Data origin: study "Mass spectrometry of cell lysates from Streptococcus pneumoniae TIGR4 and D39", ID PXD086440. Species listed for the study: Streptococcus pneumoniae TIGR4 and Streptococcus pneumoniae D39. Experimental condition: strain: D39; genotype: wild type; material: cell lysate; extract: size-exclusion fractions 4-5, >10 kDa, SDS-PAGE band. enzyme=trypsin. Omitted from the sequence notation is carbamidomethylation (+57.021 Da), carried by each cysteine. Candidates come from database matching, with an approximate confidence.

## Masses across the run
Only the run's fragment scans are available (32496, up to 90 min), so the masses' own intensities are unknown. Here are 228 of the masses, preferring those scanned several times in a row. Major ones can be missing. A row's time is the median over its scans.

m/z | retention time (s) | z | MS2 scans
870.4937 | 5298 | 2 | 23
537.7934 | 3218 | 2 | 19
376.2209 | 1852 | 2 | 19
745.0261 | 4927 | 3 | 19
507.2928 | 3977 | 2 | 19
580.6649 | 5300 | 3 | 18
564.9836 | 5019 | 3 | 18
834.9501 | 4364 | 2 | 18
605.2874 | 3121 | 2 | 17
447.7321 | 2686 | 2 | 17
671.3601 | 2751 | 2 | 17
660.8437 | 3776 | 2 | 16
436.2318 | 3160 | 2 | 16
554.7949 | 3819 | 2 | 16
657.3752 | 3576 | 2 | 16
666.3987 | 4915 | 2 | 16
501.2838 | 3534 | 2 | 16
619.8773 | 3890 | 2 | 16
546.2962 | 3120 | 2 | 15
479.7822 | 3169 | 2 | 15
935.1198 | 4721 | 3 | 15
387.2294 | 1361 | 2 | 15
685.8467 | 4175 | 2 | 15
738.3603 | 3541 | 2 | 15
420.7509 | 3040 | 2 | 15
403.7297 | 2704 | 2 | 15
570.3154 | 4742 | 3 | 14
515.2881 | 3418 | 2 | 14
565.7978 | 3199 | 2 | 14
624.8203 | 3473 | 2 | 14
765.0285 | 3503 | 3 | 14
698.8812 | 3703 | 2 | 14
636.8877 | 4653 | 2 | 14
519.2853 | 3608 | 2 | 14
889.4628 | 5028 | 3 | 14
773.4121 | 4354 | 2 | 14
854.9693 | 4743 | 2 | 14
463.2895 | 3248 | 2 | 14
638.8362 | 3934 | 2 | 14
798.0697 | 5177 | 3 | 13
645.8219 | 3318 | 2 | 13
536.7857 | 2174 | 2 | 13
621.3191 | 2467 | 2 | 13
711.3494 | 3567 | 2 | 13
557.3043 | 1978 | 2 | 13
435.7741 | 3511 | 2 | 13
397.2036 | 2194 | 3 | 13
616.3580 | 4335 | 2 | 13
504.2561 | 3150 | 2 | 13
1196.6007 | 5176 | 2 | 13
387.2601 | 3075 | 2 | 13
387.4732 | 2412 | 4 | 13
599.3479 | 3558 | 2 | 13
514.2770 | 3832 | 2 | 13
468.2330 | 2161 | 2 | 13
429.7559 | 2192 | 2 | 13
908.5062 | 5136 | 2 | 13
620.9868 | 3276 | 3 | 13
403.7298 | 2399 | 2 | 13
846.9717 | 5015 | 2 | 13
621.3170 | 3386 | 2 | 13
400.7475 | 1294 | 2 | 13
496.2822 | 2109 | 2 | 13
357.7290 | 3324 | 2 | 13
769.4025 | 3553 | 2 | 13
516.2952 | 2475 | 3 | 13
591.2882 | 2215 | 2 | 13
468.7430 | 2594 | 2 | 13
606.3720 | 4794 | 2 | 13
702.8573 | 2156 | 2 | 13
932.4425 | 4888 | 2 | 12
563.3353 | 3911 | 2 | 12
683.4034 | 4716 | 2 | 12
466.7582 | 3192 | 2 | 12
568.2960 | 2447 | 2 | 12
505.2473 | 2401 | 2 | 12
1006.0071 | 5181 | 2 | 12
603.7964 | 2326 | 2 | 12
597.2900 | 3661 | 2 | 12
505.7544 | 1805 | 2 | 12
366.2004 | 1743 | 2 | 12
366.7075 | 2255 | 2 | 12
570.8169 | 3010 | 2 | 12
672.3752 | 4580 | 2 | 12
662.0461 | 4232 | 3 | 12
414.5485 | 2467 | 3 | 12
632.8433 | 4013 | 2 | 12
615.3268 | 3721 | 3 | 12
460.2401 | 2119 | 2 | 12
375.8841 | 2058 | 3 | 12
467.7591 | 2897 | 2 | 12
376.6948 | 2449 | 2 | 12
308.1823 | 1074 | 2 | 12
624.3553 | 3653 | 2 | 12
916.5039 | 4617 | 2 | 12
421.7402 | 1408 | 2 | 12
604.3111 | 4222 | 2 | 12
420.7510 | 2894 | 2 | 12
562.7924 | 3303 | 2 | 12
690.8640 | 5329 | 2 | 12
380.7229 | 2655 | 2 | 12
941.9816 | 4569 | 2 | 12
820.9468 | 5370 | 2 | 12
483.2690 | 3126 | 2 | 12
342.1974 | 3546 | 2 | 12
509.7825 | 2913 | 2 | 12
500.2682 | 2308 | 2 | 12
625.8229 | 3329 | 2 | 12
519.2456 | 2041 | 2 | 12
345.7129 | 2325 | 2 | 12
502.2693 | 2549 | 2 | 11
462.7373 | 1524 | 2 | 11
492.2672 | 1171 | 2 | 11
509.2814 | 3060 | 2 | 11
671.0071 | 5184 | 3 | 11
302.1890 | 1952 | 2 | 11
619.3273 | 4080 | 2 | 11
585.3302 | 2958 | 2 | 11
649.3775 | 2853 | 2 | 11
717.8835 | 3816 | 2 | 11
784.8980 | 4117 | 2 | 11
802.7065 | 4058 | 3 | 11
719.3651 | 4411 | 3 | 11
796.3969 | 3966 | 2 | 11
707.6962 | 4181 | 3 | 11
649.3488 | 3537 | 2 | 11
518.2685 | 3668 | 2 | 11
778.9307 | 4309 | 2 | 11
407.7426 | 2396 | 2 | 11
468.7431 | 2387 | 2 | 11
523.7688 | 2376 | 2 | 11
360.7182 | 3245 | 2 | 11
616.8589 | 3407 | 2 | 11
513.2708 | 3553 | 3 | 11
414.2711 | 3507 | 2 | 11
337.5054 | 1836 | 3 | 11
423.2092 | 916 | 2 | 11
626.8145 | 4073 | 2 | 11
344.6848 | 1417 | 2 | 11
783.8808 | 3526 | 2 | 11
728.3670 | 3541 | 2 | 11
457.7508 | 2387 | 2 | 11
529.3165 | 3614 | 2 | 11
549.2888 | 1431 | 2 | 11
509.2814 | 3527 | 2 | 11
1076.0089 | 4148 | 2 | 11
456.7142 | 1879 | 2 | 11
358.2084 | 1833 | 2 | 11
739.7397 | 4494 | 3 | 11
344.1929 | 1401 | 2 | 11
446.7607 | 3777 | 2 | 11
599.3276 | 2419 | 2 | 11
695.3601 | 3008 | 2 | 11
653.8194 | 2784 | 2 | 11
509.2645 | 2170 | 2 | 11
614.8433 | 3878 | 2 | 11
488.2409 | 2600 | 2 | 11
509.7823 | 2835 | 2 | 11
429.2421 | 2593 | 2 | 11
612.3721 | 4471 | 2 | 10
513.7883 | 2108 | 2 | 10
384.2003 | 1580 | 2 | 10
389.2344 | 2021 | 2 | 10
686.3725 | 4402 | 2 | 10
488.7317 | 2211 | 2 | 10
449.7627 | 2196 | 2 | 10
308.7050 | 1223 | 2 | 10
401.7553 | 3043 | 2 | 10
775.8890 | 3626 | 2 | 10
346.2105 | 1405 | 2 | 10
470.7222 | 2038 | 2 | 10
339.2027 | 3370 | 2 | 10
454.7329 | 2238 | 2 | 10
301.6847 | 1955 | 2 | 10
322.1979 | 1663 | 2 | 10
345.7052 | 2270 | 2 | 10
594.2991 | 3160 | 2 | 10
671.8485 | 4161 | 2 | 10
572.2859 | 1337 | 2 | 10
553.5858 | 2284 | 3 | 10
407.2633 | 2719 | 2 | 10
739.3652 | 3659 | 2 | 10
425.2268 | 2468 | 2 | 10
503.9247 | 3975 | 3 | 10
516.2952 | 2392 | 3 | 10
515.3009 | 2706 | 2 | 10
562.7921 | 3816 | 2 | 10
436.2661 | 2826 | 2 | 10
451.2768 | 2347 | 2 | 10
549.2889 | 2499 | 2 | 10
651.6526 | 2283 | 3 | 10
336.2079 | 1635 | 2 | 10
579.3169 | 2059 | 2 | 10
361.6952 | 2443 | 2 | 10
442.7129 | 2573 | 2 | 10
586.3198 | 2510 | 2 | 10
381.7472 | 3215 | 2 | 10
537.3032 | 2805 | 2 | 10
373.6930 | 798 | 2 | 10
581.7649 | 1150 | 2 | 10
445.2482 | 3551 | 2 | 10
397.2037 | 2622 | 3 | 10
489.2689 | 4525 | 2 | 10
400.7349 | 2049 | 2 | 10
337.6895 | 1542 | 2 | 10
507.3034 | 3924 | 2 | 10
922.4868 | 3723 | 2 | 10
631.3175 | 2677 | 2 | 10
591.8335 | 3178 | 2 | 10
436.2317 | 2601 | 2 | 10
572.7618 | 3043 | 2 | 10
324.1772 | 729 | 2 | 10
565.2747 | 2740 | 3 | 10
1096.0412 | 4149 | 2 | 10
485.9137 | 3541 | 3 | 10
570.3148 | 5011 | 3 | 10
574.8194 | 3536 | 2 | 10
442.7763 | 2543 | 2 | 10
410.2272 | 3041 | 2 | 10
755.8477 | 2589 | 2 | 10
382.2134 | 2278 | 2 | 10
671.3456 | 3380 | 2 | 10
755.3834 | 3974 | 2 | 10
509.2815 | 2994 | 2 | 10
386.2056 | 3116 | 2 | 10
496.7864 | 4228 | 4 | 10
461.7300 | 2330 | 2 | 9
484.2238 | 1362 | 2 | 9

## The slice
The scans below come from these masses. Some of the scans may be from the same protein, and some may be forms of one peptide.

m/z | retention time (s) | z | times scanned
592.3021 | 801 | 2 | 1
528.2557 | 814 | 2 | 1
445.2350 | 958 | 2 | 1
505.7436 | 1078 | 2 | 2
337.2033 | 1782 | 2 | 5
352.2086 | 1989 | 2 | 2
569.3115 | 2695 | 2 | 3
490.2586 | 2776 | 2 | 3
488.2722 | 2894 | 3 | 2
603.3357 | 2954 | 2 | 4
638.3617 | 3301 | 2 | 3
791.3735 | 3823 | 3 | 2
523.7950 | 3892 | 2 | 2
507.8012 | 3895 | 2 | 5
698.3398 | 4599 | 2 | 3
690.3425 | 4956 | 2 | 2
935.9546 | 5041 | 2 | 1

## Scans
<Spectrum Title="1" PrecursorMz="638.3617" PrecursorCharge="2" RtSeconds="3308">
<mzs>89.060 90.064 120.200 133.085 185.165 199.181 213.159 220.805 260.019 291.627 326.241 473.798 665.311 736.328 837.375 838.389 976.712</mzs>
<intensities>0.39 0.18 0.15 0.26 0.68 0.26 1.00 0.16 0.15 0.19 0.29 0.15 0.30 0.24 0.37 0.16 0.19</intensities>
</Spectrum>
Peak annotations: y7+ (665.311) | b2+ (213.159) | b3+ (326.241) | a2+ (185.165)
Putative peptide: IVILTATSGDTGK
Assignment confidence: probable, 90%
Source protein: Threonine synthase (A5N45_09890, A0AA44MRC1)

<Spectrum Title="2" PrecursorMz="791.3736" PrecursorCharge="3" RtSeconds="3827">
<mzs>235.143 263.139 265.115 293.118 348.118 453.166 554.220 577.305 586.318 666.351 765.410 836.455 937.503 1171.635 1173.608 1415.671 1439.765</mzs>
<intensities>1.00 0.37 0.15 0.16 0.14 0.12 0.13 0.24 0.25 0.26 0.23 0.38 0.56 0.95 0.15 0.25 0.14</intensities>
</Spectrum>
Peak annotations: y6+ (666.351) | y7+ (765.410) | y8+ (836.455) | y9+ (937.503) | y11+ (1171.635) | y11++ (586.318) | y13+ (1415.671) | b2+ (263.139) | y5-H2O+ (577.305) | a2+ (235.143)
Putative peptide: VYESDSYIEDPHTAVASAVYR
Assignment confidence: probable, 90%
Source protein: Threonine synthase (A5N45_09890, A0AA44MRC1)

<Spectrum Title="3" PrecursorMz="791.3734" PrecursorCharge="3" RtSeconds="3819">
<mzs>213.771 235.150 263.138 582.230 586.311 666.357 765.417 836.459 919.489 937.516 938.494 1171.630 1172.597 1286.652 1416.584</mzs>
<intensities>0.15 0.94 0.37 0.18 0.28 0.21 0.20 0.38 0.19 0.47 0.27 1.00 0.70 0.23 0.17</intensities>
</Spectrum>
The same precursor as scan 2 and at about the same time. Recurring here: that scan's b2+, y6+, y7+, y8+, y9+, y11+ and y11++.
Peak annotations: y6+ (666.357) | y7+ (765.417) | y8+ (836.459) | y9+ (937.516) | y11+ (1171.630) | y11++ (586.311) | y12+ (1286.652) | b2+ (263.138) | y9-H2O+ (919.489)
Putative peptide: VYESDSYIEDPHTAVASAVYR
Assignment confidence: probable, 90%
Source protein: Threonine synthase (A5N45_09890, A0AA44MRC1)

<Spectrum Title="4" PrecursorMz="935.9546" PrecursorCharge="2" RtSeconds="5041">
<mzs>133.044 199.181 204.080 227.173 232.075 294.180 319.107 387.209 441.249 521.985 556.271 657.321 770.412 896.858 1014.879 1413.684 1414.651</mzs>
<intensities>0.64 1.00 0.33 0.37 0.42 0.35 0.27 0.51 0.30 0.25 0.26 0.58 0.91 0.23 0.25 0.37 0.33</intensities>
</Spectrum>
Peak annotations: y2+ (294.180) | y3+ (441.249) | y4+ (556.271) | y5+ (657.321) | y6+ (770.412) | y12+ (1413.684) | b2+ (227.173) | b3+ (387.209) | a2+ (199.181) | int CA-CO (204.080) | int CA (232.075) | int CAS (319.107) | immonium C(cam) (133.044)
Putative peptide: LICASNDNNVLTDFFK
Assignment confidence: confident, 99%
Source protein: Threonine synthase (A5N45_09890, A0AA44MRC1)

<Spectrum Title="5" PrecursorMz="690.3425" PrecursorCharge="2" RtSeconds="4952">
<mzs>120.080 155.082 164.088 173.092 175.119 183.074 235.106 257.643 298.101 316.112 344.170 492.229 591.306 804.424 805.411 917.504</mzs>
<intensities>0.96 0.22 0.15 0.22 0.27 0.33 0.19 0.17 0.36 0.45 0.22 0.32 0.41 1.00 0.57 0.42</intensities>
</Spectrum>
Peak annotations: y1+ (175.119) | y4+ (591.306) | y6+ (804.424) | y7+ (917.504) | b3+ (316.112) | y2-NH3+ (344.170) | b2-H2O+ (183.074) | b3-H2O+ (298.101) | a2+ (173.092) | immonium F (120.080)
Putative peptide: EADFINVVMWR
Assignment confidence: confident, 99%
Source protein: Single-stranded DNA-binding protein (ssb, P66854)

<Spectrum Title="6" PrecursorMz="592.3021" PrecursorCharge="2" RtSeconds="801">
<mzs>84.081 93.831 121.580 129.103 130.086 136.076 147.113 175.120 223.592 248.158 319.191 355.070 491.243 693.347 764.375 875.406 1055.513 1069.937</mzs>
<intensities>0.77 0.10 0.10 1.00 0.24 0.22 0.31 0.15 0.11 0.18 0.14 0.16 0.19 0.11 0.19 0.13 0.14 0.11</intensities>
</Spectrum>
Peak annotations: y1+ (147.113) | y2+ (248.158) | y3+ (319.191) | y5+ (491.243) | y8+ (764.375) | y10+ (1055.513) | b6+ (693.347) | y1-H2O+ (129.103) | y1-NH3+ (130.086) | y9-NH3+ (875.406) | immonium K-NH3 (84.081) | immonium Y (136.076)
Putative peptide: KYQATTGDATK
Assignment confidence: confident, 99%
Source protein: Threonine synthase (A5N45_09890, A0AA44MRC1)

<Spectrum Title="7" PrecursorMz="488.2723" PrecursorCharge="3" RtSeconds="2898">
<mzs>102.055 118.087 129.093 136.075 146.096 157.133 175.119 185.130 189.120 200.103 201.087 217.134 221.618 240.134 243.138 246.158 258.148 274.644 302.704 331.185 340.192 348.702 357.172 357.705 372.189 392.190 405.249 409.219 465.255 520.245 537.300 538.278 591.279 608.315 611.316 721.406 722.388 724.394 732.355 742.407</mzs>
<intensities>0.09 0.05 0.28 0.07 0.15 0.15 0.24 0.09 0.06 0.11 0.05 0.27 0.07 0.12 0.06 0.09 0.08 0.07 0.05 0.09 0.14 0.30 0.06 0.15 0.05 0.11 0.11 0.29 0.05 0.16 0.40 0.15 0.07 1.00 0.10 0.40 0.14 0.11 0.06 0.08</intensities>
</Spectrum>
Peak annotations: y1+ (175.119) | y2+ (246.158) | y3+ (409.219) | y5+ (608.315) | y6+ (721.406) | b2+ (258.148) | b6+ (742.407) | y3-NH3+ (392.190) | y4-NH3+ (520.245) | y5-NH3+ (591.279) | b2-H2O+ (240.134) | b5-H2O+ (611.316) | b6-H2O+ (724.394) | a1+ (102.055) | int IA-CO (157.133) | int IA (185.130) | int AQ (200.103) | int KNE (372.189) | immonium Y (136.075)
Putative peptide: EKKNEIIAQYAR
Assignment confidence: confident, 99%
Source protein: Small ribosomal subunit protein uS15 (rpsO, Q04JE2)

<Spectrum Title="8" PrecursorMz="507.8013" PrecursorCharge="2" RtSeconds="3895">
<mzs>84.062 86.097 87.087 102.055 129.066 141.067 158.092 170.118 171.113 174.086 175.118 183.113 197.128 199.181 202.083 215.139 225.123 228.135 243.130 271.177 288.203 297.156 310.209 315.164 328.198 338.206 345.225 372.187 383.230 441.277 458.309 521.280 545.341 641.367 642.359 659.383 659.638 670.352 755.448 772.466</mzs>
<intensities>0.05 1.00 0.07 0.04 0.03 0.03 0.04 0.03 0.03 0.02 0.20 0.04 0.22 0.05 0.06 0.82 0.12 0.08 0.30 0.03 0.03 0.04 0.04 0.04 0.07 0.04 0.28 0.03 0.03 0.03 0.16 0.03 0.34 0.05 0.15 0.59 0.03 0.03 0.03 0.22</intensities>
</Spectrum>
Peak annotations: y1+ (175.118) | y2+ (288.203) | y3+ (345.225) | y4+ (458.309) | y5+ (545.341) | y6+ (659.383) | y7+ (772.466) | b2+ (243.130) | y1-NH3+ (158.092) | y2-NH3+ (271.177) | y3-NH3+ (328.198) | y4-NH3+ (441.277) | y6-H2O+ (641.367) | y6-NH3+ (642.359) | y7-NH3+ (755.448) | b2-H2O+ (225.123) | b3-H2O+ (338.206) | a1+ (102.055) | a2+ (215.139) | int LG (171.113) | int NS-CO (174.086) | int NS (202.083) | int IN (228.135) | int INS-H2O (297.156) | int INS (315.164) | int NSLG (372.187) | immonium L/I (86.097)
Putative peptide: ELINSLGLR
Assignment confidence: confident, 99%
Source protein: Small ribosomal subunit protein uS15 (rpsO, Q04JE2)

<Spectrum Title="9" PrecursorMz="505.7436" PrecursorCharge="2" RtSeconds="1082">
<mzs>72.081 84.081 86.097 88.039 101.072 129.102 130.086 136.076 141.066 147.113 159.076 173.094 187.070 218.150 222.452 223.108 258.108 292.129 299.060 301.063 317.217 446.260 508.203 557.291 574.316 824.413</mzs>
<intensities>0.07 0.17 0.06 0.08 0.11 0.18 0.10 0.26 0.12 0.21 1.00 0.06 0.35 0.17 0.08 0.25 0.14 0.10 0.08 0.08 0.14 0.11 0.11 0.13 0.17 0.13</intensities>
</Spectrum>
Peak annotations: y1+ (147.113) | y2+ (218.150) | y3+ (317.217) | y4+ (446.260) | y5+ (574.316) | y7+ (824.413) | b2+ (187.070) | y1-H2O+ (129.102) | y1-NH3+ (130.086) | y5-NH3+ (557.291) | a1+ (88.039) | a2+ (159.076) | int QE (258.108) | int YQ (292.129) | int SYQE (508.203) | immonium V (72.081) | immonium K-NH3 (84.081) | immonium Q (101.072) | immonium Y (136.076)
Putative peptide: DASYQEVAK
Assignment confidence: confident, 99%
Source protein: Threonine synthase (A5N45_09890, A0AA44MRC1)

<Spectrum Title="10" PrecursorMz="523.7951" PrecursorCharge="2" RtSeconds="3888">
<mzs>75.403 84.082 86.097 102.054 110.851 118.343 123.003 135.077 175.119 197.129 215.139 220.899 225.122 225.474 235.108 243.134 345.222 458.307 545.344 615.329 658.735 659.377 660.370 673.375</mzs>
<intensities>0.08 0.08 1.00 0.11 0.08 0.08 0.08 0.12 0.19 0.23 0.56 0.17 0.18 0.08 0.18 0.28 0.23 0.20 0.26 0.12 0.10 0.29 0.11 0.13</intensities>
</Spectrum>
Peak annotations: no ion series assigned
Putative peptide: no confident match

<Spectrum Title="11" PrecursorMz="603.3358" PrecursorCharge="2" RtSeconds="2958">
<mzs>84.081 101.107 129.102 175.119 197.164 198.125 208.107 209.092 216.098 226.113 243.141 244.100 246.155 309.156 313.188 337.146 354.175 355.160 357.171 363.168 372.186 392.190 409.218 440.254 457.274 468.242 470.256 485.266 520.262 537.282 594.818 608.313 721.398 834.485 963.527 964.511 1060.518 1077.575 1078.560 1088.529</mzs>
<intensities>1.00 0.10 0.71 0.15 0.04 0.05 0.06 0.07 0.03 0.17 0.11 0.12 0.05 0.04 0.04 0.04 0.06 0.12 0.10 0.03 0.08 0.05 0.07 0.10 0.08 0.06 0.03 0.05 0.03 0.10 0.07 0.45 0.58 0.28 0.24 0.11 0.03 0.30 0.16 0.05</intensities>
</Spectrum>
Relative to scan 7, this peptide measures about 257.14 Da lighter. Shared peaks include scan 7's y1+, y2+, y3+, y5+ and y6+. Moved by the same mass: scan 7's b6+ to 485.266 (b4+ here).
Peak annotations: y1+ (175.119) | y2+ (246.155) | y3+ (409.218) | y4+ (537.282) | y5+ (608.313) | y6+ (721.398) | y7+ (834.485) | y8+ (963.527) | y9+ (1077.575) | b2+ (243.141) | b3+ (372.186) | b4+ (485.266) | y3-NH3+ (392.190) | b3-H2O+ (354.175) | b3-NH3+ (355.160) | b4-NH3+ (468.242) | a1+ (101.107) | a4+ (457.274) | parent-NH3++ (594.818) | int IAQ (313.188) | int AQY (363.168) | int NEII (470.256) | immonium K-NH3 (84.081)
Putative peptide: KNEIIAQYAR
Assignment confidence: confident, 99%
Source protein: Small ribosomal subunit protein uS15 (rpsO, Q04JE2)

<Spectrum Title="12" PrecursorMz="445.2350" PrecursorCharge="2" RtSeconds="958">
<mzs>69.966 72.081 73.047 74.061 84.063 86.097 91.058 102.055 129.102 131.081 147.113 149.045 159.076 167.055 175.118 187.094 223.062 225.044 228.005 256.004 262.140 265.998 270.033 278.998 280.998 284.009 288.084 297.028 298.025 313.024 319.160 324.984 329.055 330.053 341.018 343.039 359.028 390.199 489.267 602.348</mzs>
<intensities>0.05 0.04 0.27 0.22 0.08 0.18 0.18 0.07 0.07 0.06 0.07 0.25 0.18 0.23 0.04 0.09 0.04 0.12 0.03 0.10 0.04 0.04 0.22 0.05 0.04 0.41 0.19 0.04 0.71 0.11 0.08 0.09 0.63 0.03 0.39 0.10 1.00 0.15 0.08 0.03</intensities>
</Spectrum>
Peak annotations: y1+ (147.113) | y2+ (262.140) | y3+ (319.160) | y4+ (390.199) | y5+ (489.267) | y6+ (602.348) | b2+ (159.076) | y1-H2O+ (129.102) | a1+ (74.061) | a2+ (131.081) | immonium V (72.081) | immonium L/I (86.097) | immonium E (102.055)
Putative peptide: TGEIVAGDK
Assignment confidence: confident, 99%
Source protein: Threonine synthase (A5N45_09890, A0AA44MRC1)

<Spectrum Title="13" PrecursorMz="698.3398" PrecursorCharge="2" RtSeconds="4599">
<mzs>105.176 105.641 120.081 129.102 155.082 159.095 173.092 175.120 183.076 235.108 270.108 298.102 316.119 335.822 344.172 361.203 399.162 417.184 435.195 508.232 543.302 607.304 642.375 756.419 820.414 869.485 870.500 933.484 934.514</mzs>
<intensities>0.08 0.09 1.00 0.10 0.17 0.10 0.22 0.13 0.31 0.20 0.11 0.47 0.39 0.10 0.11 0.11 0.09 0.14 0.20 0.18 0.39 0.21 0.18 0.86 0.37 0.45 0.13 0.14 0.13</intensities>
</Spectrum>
Against scan 5, the neutral mass is about 15.99 Da heavier. The peaks in common include scan 5's b3+ and y1+. Shifted by that mass: scan 5's y4+ to 607.304, y6+ to 820.414, y7+ to 933.484.
Peak annotations: y1+ (175.120) | y2+ (361.203) | y3+ (508.232) | y4+ (607.304) | y6+ (820.414) | y7+ (933.484) | b3+ (316.119) | y2-NH3+ (344.172) | y4-CH4SO+ (543.302) | y5-CH4SO+ (642.375) | y6-CH4SO+ (756.419) | b2-H2O+ (183.076) | b3-H2O+ (298.102) | a2+ (173.092) | immonium F (120.081)
Putative peptide: EADFINVVM[+15.9949]WR
Assignment confidence: confident, 99%
Source protein: Single-stranded DNA-binding protein (ssb, P66854)

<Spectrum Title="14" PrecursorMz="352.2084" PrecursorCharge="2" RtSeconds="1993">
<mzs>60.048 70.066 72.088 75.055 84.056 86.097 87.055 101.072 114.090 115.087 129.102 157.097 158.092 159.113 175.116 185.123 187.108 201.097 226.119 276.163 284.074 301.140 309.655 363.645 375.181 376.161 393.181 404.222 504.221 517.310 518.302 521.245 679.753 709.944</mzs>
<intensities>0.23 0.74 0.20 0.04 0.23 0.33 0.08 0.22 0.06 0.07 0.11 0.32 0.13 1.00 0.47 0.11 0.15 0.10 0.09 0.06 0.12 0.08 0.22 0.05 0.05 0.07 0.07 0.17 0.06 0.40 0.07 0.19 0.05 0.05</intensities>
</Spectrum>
Peak annotations: no ion series assigned
Putative peptide: unknown

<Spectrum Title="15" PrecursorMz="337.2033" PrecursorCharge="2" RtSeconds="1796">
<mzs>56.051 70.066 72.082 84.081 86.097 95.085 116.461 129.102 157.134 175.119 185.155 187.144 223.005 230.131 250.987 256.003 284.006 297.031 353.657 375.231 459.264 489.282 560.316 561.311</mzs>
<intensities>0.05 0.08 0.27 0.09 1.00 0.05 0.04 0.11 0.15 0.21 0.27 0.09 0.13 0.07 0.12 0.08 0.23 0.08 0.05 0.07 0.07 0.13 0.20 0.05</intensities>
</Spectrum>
Peak annotations: y1+ (175.119) | y5+ (489.282) | y6+ (560.316) | a2+ (157.134) | immonium V (72.082) | immonium L/I (86.097)
Putative peptide: LAGASVR
Assignment confidence: likely, 65%
Source protein: Acyltransferase family protein (GM535_11860, A0AAW9W8K5), if the peptide is right

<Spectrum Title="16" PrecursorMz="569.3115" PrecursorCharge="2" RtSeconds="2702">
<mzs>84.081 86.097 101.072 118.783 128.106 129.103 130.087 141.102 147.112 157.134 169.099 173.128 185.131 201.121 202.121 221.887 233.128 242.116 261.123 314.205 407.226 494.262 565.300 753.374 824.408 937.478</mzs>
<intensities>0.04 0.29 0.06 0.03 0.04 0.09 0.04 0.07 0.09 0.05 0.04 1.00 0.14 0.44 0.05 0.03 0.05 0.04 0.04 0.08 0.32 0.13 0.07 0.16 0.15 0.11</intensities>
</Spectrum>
Peak annotations: y1+ (147.112) | y3+ (407.226) | y4+ (494.262) | y5+ (565.300) | y7+ (753.374) | y8+ (824.408) | y9+ (937.478) | b2+ (201.121) | b3+ (314.205) | y1-H2O+ (129.103) | y1-NH3+ (130.087) | a2+ (173.128) | int PY-CO (233.128) | int PY (261.123) | immonium K-NH3 (84.081) | immonium L/I (86.097)
Putative peptide: TVIASTASPYK
Assignment confidence: confident, 99%
Source protein: Threonine synthase (A5N45_09890, A0AA44MRC1)

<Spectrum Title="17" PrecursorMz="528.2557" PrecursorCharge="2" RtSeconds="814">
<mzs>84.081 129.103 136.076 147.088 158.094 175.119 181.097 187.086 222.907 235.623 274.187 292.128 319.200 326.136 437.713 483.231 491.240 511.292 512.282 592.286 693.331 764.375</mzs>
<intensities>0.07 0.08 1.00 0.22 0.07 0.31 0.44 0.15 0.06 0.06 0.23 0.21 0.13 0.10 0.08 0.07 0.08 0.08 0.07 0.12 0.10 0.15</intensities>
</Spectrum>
Relative to scan 6, this peptide measures about 128.09 Da lighter. Recurring here: scan 6's y3+, y5+ and y8+.
Peak annotations: y3+ (319.200) | y5+ (491.240) | y6+ (592.286) | y7+ (693.331) | y8+ (764.375) | b2+ (292.128) | y9-H2O++ (437.713) | immonium K-NH3 (84.081) | immonium Y (136.076)
Putative peptide: YQATTGDATK
Assignment confidence: confident, 99%
Source protein: Threonine synthase (A5N45_09890, A0AA44MRC1)

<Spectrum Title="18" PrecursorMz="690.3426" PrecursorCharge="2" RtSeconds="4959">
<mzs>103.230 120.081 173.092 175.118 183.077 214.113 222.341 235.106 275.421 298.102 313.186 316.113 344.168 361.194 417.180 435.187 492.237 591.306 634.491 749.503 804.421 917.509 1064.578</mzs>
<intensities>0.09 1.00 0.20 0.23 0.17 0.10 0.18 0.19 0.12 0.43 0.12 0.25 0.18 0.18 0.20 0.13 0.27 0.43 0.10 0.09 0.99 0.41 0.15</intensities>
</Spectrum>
Same precursor as scan 5 and at about the same time. The peaks in common include that scan's b3+, y1+, y4+, y6+ and y7+.
Peak annotations: y1+ (175.118) | y2+ (361.194) | y3+ (492.237) | y4+ (591.306) | y6+ (804.421) | y7+ (917.509) | y8+ (1064.578) | b3+ (316.113) | y2-NH3+ (344.168) | b2-H2O+ (183.077) | b3-H2O+ (298.102) | a2+ (173.092) | int NVV (313.186) | immonium F (120.081)
Putative peptide: EADFINVVMWR
Assignment confidence: confident, 99%
Source protein: Single-stranded DNA-binding protein (ssb, P66854)

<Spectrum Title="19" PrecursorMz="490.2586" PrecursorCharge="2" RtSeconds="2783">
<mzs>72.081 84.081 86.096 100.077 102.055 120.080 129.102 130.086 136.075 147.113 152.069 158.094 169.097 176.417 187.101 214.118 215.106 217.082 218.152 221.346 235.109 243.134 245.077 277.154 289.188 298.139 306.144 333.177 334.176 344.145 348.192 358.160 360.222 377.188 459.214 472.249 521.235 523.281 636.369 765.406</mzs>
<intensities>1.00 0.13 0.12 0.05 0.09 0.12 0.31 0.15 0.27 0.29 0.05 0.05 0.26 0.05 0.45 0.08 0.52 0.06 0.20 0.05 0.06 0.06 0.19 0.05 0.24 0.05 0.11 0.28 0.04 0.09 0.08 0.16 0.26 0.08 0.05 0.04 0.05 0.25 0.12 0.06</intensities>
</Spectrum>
Peak annotations: y1+ (147.113) | y2+ (218.152) | y3+ (289.188) | y4+ (360.222) | y5+ (523.281) | y6+ (636.369) | y7+ (765.406) | b2+ (215.106) | b3+ (344.145) | y1-H2O+ (129.102) | y1-NH3+ (130.086) | int AAA (214.118) | int DE-CO (217.082) | int YA (235.109) | int EL (243.134) | int DE (245.077) | int LY (277.154) | int YAA (306.144) | int LYA (348.192) | int DEL (358.160) | immonium V (72.081) | immonium K-NH3 (84.081) | immonium L/I (86.096) | immonium E (102.055) | immonium Y (136.075)
Putative peptide: VDELYAAAK
Assignment confidence: confident, 99%
Source protein: Superoxide dismutase [Mn] (sodA, P0A4J6)

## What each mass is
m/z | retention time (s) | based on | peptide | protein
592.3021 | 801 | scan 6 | KYQATTGDATK | Threonine synthase (A0AA44MRC1)
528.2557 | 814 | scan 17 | YQATTGDATK | Threonine synthase (A0AA44MRC1)
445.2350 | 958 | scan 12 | TGEIVAGDK | Threonine synthase (A0AA44MRC1)
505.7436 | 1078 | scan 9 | DASYQEVAK | Threonine synthase (A0AA44MRC1)
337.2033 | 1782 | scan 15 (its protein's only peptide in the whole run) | LAGASVR (uncertain) | Acyltransferase family protein (A0AAW9W8K5), if the peptide is right (rests on one peptide)
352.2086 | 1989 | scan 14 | no label | -
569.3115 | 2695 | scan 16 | TVIASTASPYK | Threonine synthase (A0AA44MRC1)
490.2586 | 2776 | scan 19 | VDELYAAAK | sodA
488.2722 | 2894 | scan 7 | EKKNEIIAQYAR | rpsO
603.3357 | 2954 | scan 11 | KNEIIAQYAR | rpsO
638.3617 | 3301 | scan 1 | IVILTATSGDTGK | Threonine synthase (A0AA44MRC1)
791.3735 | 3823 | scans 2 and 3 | VYESDSYIEDPHTAVASAVYR | Threonine synthase (A0AA44MRC1)
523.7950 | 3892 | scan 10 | no label | -
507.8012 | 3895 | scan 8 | ELINSLGLR | rpsO
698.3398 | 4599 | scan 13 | EADFINVVM[+15.9949]WR | ssb
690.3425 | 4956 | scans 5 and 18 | EADFINVVMWR | ssb
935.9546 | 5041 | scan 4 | LICASNDNNVLTDFFK | Threonine synthase (A0AA44MRC1)

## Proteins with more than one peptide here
- Scans 1, 2, 3, 4, 6, 9, 12, 16 and 17: 8 peptides of Threonine synthase (A5N45_09890, A0AA44MRC1). These scans cover residues 49-57, 136-148, 251-259, 288-303 and 387-429 of its 494 residues.
- Scans 7, 8 and 11: 3 peptides of Small ribosomal subunit protein uS15 (rpsO, Q04JE2). These scans cover residues 6-17 and 80-88 of its 89 residues.